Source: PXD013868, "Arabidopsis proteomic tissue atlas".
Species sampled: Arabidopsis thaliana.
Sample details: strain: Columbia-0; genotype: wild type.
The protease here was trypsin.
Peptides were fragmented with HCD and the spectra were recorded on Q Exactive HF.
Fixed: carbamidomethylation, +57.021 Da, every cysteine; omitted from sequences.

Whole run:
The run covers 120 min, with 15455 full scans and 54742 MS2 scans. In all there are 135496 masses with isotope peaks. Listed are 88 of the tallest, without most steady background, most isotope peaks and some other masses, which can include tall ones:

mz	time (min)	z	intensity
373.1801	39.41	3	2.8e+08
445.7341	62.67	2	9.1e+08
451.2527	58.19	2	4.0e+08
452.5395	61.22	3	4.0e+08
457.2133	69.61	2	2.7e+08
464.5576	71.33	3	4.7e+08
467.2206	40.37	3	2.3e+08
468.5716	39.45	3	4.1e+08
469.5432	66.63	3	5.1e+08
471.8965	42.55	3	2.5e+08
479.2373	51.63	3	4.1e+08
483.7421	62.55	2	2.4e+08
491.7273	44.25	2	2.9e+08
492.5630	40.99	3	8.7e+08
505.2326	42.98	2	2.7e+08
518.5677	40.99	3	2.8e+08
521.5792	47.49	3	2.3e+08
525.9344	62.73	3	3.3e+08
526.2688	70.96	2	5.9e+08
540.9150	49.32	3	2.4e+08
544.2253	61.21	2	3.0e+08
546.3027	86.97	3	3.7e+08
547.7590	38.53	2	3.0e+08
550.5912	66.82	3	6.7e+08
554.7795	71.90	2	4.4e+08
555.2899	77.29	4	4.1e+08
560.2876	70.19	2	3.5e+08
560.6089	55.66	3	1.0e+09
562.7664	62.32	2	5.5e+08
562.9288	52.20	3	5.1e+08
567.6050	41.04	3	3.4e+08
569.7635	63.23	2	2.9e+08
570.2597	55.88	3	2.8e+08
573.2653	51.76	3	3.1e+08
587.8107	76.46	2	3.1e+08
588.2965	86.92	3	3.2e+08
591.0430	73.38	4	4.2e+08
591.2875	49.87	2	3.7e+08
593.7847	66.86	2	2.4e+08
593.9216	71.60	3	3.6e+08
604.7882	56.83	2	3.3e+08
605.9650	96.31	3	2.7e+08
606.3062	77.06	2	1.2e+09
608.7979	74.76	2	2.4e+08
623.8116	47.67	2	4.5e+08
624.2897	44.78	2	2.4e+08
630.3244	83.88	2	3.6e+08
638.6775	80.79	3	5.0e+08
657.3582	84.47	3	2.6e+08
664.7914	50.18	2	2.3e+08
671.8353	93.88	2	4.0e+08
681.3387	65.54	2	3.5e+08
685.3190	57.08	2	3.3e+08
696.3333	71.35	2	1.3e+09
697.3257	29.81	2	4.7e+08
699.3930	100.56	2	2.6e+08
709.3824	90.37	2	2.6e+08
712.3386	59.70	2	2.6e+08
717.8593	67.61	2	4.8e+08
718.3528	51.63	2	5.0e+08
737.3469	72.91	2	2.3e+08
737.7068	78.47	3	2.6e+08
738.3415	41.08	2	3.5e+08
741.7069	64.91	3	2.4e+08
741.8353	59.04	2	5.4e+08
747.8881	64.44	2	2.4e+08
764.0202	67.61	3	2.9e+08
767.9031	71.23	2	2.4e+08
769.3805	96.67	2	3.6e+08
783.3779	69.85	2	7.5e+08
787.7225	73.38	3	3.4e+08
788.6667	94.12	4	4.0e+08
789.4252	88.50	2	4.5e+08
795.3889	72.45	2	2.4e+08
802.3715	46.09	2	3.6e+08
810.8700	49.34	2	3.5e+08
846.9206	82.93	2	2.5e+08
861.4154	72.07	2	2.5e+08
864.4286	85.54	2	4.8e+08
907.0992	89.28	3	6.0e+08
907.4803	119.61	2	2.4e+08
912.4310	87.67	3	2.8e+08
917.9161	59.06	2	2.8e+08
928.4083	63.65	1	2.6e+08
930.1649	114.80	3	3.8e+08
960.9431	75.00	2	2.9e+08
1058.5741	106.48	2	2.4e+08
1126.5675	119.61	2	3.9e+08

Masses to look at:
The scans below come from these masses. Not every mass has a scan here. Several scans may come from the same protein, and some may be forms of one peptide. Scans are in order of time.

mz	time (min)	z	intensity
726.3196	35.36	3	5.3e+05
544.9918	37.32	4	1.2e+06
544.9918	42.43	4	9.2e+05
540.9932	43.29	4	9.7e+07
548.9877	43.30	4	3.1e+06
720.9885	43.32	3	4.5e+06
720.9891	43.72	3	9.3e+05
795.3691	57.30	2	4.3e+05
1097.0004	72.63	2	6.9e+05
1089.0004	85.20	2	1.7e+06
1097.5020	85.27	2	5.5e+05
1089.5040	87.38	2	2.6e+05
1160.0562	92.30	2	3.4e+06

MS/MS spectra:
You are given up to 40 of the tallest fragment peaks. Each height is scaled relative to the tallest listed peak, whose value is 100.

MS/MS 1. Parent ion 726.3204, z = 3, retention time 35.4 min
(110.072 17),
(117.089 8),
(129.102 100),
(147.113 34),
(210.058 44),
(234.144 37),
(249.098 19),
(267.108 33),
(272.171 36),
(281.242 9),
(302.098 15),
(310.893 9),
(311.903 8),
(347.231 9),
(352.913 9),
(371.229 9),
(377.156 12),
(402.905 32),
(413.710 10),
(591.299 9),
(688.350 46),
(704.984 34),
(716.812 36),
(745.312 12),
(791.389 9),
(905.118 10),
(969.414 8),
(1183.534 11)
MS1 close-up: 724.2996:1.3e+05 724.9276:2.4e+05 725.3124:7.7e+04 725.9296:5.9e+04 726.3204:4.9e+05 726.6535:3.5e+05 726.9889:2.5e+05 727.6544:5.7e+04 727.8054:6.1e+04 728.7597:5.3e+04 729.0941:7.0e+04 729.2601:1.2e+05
Fragment matches: 147.113 (y_1) | 234.144 (y_2) | 347.231 (y_3) | 591.299 (y_5) | 688.350 (y_6) | 371.229 (b_3) | 745.312 (b_11 2+) | 129.102 (y_1-H2O) | 704.984 (precursor-CH4SO 3+) | 110.072 (Imm-H)
Suggested sequence: LKEHMQYCM(+15.99)DHPDEISK
P(correct): 50%
Other contenders: LKEHM(+15.99)QYCMDHPDEISK [40%]
Too few site-determining ions to place the modification firmly.
Source protein: Vesicle-associated membrane protein 721 (VAMP721, Q9ZTW3) (or a close relative)

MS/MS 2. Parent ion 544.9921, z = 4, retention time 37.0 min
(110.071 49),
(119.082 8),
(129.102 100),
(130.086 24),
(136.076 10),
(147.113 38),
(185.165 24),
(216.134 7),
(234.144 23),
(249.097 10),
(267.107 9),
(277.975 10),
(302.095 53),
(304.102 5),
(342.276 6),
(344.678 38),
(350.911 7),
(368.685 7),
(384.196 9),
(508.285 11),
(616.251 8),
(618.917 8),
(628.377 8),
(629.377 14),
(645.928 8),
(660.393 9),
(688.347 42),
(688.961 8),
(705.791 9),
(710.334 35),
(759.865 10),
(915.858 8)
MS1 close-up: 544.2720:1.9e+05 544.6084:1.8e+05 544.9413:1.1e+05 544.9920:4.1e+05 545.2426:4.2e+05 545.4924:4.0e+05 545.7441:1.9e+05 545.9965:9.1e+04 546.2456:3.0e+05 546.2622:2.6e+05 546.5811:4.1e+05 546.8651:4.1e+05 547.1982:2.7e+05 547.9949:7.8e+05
Fragment matches: 147.113 (y_1) | 234.144 (y_2) | 688.347 (y_6) | 344.678 (y_6 2+) | 705.791 (y_11 2+) | 645.928 (y_15 3+) | 508.285 (b_4) | 384.196 (b_6 2+) | 915.858 (b_14 2+) | 129.102 (y_1-H2O) | 130.086 (y_1-NH3) | 216.134 (y_2-H2O) | 249.097 (int(EH-H2O)) | 267.107 (int(EH)) | 110.071 (Imm-H) | 136.076 (Imm-Y)
Suggested sequence: LKEHMQYCM(+15.99)DHPDEISK
P(correct): 70%
Other contenders: LKEHM(+15.99)QYCMDHPDEISK [15%]
Too few site-determining ions to place the modification firmly.
Source protein: Vesicle-associated membrane protein 721 (VAMP721, Q9ZTW3) (or a close relative)

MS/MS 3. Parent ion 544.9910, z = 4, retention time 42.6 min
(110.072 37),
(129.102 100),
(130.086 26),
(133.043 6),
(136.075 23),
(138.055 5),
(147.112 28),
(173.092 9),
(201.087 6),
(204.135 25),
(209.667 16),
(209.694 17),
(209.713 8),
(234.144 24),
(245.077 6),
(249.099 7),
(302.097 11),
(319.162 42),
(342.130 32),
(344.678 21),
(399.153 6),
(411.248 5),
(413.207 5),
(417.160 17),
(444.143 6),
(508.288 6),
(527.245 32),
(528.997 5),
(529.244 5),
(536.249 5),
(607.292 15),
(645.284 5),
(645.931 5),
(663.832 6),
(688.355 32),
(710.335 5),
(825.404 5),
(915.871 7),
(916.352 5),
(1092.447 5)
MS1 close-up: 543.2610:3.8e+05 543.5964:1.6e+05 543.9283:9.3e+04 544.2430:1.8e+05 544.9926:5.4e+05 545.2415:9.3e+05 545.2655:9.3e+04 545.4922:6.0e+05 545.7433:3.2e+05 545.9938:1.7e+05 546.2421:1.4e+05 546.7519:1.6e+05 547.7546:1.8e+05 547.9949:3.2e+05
Fragment matches: 147.112 (y_1) | 234.144 (y_2) | 688.355 (y_6) | 344.678 (y_6 2+) | 825.404 (y_7) | 413.207 (y_7 2+) | 536.249 (y_9 2+) | 645.931 (y_15 3+) | 508.288 (b_4) | 915.871 (b_14 2+) | 129.102 (y_1-H2O) | 130.086 (y_1-NH3) | 527.245 (y_9-H2O 2+) | 319.162 (b_5-H2O 2+) | 245.077 (int(DE)) | 342.130 (int(PDE)) | 110.072 (Imm-H) | 133.043 (Imm-C(cam)) | 136.075 (Imm-Y)
Suggested sequence: LKEHM(+15.99)QYCMDHPDEISK
P(correct): 75%
Other contenders: LKEHMQYCM(+15.99)DHPDEISK [20%]
Too few site-determining ions to place the modification firmly.
Source protein: Vesicle-associated membrane protein 721 (VAMP721, Q9ZTW3) (or a close relative)

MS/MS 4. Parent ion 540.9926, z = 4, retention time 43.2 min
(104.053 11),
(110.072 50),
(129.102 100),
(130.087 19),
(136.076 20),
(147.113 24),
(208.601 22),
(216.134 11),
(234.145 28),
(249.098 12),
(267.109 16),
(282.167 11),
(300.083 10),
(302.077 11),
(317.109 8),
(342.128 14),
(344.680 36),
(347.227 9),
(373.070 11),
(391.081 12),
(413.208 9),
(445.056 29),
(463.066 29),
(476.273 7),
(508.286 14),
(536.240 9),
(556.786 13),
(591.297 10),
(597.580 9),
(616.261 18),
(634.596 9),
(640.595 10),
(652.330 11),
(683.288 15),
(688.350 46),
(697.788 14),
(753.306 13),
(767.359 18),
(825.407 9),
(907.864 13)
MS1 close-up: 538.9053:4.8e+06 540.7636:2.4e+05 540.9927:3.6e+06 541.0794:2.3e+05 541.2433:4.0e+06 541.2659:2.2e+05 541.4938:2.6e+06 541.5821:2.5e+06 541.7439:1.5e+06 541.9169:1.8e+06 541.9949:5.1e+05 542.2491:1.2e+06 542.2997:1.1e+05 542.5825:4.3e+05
Fragment matches: 147.113 (y_1) | 234.145 (y_2) | 347.227 (y_3) | 476.273 (y_4) | 591.297 (y_5) | 688.350 (y_6) | 344.680 (y_6 2+) | 825.407 (y_7) | 413.208 (y_7 2+) | 536.240 (y_9 2+) | 616.261 (y_10 2+) | 697.788 (y_11 2+) | 597.580 (y_14 3+) | 640.595 (y_15 3+) | 683.288 (y_16 3+) | 508.286 (b_4) | 907.864 (b_14 2+) | 129.102 (y_1-H2O) | 130.087 (y_1-NH3) | 216.134 (y_2-H2O) | 753.306 (y_12-NH3 2+) | 249.098 (int(EH-H2O)) | 267.109 (int(EH)) | 342.128 (int(PDE)) | 104.053 (Imm-M) | 110.072 (Imm-H) | 136.076 (Imm-Y)
Suggested sequence: LKEHMQYCMDHPDEISK
P(correct): 99%
Other contenders: none found
Source protein: Vesicle-associated membrane protein 721 (VAMP721, Q9ZTW3) (or a close relative)

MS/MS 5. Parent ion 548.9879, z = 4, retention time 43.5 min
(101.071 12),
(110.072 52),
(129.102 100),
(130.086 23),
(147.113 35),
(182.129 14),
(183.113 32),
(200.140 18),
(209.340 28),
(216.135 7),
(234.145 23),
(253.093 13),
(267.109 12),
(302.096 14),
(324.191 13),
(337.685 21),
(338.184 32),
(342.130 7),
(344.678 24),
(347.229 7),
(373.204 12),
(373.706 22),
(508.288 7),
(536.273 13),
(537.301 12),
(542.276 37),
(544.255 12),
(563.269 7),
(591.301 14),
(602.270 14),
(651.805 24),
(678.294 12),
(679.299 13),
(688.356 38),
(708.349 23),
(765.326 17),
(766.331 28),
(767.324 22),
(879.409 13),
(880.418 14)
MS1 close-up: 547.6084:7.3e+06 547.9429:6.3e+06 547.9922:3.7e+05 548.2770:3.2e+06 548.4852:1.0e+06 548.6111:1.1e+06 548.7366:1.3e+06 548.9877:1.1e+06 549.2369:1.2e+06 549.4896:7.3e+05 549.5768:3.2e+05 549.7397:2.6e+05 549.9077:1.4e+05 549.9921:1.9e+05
Relative to scan 4, this peptide measures about 31.98 Da heavier. Shared peaks include that scan's b_4, y_1, y_2, y_3, y_5, y_6 and y_6 2+.
Fragment matches: 147.113 (y_1) | 234.145 (y_2) | 347.229 (y_3) | 591.301 (y_5) | 688.356 (y_6) | 344.678 (y_6 2+) | 508.288 (b_4) | 129.102 (y_1-H2O) | 130.086 (y_1-NH3) | 216.135 (y_2-H2O) | 342.130 (int(PDE)) | 101.071 (Imm-Q) | 110.072 (Imm-H)
Suggested sequence: LKEHM(+15.99)QYCM(+15.99)DHPDEISK
P(correct): 90%
Other contenders: none found
Source protein: Vesicle-associated membrane protein 721 (VAMP721, Q9ZTW3) (or a close relative)

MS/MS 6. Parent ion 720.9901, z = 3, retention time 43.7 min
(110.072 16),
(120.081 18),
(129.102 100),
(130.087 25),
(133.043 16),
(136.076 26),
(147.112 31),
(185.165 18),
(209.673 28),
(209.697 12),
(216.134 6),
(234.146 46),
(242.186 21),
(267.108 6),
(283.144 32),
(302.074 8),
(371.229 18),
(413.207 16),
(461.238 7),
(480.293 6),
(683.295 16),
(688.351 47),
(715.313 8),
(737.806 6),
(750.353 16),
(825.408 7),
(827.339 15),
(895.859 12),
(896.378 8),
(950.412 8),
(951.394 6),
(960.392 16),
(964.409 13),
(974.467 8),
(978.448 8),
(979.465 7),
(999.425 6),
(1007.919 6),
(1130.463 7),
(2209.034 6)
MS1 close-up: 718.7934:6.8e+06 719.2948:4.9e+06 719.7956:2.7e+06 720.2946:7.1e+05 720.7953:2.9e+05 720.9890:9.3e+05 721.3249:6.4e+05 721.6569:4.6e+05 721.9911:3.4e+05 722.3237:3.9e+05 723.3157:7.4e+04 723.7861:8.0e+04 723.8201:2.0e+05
The same neutral mass as scan 4, in a different charge state. Recurring here: that scan's y_1, y_2, y_6, y_7, y_7 2+ and y_16 3+.
Fragment matches: 147.112 (y_1) | 234.146 (y_2) | 688.351 (y_6) | 825.408 (y_7) | 413.207 (y_7 2+) | 827.339 (y_13 2+) | 895.859 (y_14 2+) | 960.392 (y_15 2+) | 683.295 (y_16 3+) | 242.186 (b_2) | 371.229 (b_3) | 964.409 (b_15 2+) | 1007.919 (b_16 2+) | 129.102 (y_1-H2O) | 130.087 (y_1-NH3) | 216.134 (y_2-H2O) | 951.394 (y_15-H2O 2+) | 750.353 (b_6-NH3) | 715.313 (precursor-NH3 3+) | 267.108 (int(EH)) | 110.072 (Imm-H) | 133.043 (Imm-C(cam)) | 136.076 (Imm-Y)
Suggested sequence: LKEHMQYCMDHPDEISK
P(correct): 90%
Other contenders: none found
Source protein: Vesicle-associated membrane protein 721 (VAMP721, Q9ZTW3) (or a close relative)

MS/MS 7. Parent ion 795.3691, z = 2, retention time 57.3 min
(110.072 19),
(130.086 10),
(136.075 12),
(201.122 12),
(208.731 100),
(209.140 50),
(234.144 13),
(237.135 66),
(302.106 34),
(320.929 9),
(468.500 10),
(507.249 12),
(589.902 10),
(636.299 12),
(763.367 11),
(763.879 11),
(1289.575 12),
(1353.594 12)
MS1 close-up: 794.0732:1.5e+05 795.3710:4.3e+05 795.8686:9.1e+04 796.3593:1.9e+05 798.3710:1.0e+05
Fragment matches: 234.144 (y_2) | 507.249 (y_4) | 636.299 (y_5) | 1353.594 (y_12) | 237.135 (b_2) | 130.086 (y_1-NH3) | 209.140 (a_2) | 763.367 (precursor-CH4SO 2+) | 110.072 (Imm-H)
Suggested sequence: HVM(+15.99)DAVDAVEWSSK
P(correct): 90%
Other contenders: none found
Source protein: Nuclear pore complex protein NUP214 (NUP214, F4I1T7)

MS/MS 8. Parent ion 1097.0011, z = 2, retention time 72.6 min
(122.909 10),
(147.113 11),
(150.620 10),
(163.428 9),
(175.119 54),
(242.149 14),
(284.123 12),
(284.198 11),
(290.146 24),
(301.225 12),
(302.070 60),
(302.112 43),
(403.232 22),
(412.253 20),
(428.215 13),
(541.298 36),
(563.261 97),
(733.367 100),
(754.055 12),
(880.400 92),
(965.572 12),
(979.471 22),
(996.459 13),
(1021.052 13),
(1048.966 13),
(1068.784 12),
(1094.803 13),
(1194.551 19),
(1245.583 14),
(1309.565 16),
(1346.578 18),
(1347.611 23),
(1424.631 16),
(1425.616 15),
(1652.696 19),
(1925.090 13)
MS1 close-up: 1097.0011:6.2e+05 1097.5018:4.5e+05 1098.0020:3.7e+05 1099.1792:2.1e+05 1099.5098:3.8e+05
Fragment matches: 175.119 (y_1) | 290.146 (y_2) | 403.232 (y_3) | 563.261 (y_4) | 733.367 (y_6) | 880.400 (y_7) | 979.471 (y_8) | 1194.551 (y_10) | 1424.631 (y_12) | 1652.696 (y_14) | 284.198 (b_3) | 412.253 (b_4) | 541.298 (b_5) | 1245.583 (y_11-CH4SO) | 242.149 (int(LQ)) | 428.215 (int(GLQE))
Suggested sequence: IGLQENNDDNTVM(+15.99)GLCIDR
P(correct): 99%
Other contenders: none found
Source protein: Nuclear pore complex protein NUP214 (NUP214, F4I1T7)

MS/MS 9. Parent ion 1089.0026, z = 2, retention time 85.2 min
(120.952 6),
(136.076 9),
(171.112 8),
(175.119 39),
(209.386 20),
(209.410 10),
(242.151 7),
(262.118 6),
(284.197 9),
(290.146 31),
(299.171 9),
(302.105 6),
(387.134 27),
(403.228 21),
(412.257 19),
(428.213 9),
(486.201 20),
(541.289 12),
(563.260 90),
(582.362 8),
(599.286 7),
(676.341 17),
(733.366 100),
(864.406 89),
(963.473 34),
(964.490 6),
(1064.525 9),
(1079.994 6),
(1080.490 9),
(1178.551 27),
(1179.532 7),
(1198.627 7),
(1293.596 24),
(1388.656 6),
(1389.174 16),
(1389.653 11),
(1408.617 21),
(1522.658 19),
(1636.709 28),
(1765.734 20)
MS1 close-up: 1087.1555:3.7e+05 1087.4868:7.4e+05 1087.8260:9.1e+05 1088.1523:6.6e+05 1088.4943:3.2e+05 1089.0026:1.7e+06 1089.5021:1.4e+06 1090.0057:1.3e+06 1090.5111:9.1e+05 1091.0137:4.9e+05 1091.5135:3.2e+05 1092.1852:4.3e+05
Against scan 8, this peptide measures about 16.00 Da lighter. Shared peaks include scan 8's b_3, b_4, b_5, y_1, y_2, y_3, y_4 and y_6. Shifted by that mass: that scan's y_7 to 864.406, y_8 to 963.473, y_10 to 1178.551, y_12 to 1408.617, y_14 to 1636.709.
Fragment matches: 175.119 (y_1) | 290.146 (y_2) | 403.228 (y_3) | 563.260 (y_4) | 676.341 (y_5) | 733.366 (y_6) | 864.406 (y_7) | 963.473 (y_8) | 1064.525 (y_9) | 1178.551 (y_10) | 1293.596 (y_11) | 1408.617 (y_12) | 1522.658 (y_13) | 1636.709 (y_14) | 1765.734 (y_15) | 171.112 (b_2) | 284.197 (b_3) | 412.257 (b_4) | 541.289 (b_5) | 1079.994 (precursor-H2O 2+) | 1080.490 (precursor-NH3 2+) | 242.151 (int(LQ)) | 299.171 (int(GLQ)) | 428.213 (int(GLQE))
Suggested sequence: IGLQENNDDNTVMGLCIDR
P(correct): 99%
Other contenders: none found
Source protein: Nuclear pore complex protein NUP214 (NUP214, F4I1T7)

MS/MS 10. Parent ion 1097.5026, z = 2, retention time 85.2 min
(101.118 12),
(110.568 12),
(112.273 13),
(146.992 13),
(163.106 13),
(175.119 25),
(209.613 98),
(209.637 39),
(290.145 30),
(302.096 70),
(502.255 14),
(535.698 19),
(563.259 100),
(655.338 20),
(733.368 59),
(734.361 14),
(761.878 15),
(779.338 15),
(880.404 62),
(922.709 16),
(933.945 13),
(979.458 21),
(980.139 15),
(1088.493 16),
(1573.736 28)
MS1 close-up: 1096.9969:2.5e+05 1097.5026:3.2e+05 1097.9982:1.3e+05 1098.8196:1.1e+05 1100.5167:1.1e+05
Fragment matches: 175.119 (y_1) | 290.145 (y_2) | 563.259 (y_4) | 733.368 (y_6) | 880.404 (y_7) | 979.458 (y_8) | 655.338 (b_6) | 1088.493 (precursor-NH3 2+)
Suggested sequence: IGLQENNDDNTVM(+15.99)GLCIDR at M+1
P(correct): 90%
Other contenders: none found
Source protein: Nuclear pore complex protein NUP214 (NUP214, F4I1T7)

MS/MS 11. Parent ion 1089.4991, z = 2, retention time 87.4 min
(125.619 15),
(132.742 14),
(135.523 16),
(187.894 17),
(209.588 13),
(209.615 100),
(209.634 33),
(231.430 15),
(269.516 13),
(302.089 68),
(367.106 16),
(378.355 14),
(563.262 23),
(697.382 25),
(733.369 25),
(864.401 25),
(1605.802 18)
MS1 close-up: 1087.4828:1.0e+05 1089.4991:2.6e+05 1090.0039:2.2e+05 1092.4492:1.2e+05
Fragment matches: 563.262 (y_4) | 733.369 (y_6) | 864.401 (y_7)
Suggested sequence: IGLQENNDDNTVMGLCIDR at M+1
P(correct): 40%
Other contenders: IGLQEN(+0.98)NDDNTVMGLCIDR [5%]; IGLQENN(+0.98)DDNTVMGLCIDR [5%]
Deamidation and a 13C precursor both add about 1 Da.
Source protein: Nuclear pore complex protein NUP214 (NUP214, F4I1T7), if the peptide is right

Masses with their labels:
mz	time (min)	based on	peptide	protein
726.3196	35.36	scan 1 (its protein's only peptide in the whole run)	LKEHMQYCM(+15.99)DHPDEISK (site uncertain)	VAMP721 (or a close relative) (rests on one peptide)
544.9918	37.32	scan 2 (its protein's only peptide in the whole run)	LKEHMQYCM(+15.99)DHPDEISK (site uncertain)	VAMP721 (or a close relative) (rests on one peptide)
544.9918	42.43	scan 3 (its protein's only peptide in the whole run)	LKEHM(+15.99)QYCMDHPDEISK (site uncertain)	VAMP721 (or a close relative) (rests on one peptide)
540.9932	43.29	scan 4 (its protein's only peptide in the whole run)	LKEHMQYCMDHPDEISK	VAMP721 (or a close relative) (rests on one peptide)
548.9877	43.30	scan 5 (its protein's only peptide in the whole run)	LKEHM(+15.99)QYCM(+15.99)DHPDEISK	VAMP721 (or a close relative) (rests on one peptide)
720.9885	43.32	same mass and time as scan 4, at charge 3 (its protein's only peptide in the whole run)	LKEHMQYCMDHPDEISK	VAMP721 (or a close relative) (rests on one peptide)
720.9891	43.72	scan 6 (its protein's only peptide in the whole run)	LKEHMQYCMDHPDEISK	VAMP721 (or a close relative) (rests on one peptide)
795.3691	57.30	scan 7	HVM(+15.99)DAVDAVEWSSK	NUP214
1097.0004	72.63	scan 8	IGLQENNDDNTVM(+15.99)GLCIDR	NUP214
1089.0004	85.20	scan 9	IGLQENNDDNTVMGLCIDR	NUP214
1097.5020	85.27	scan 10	IGLQENNDDNTVM(+15.99)GLCIDR at M+1	NUP214
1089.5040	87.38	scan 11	IGLQENNDDNTVMGLCIDR at M+1 (only a guess)	NUP214, if the peptide is right
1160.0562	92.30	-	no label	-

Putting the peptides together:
- Scans 7, 8, 9 and 10: 2 peptides of Nuclear pore complex protein NUP214 (NUP214, F4I1T7). These scans cover residues 182-195 and 360-378 of its 1819 residues. Scan 11 may belong here too.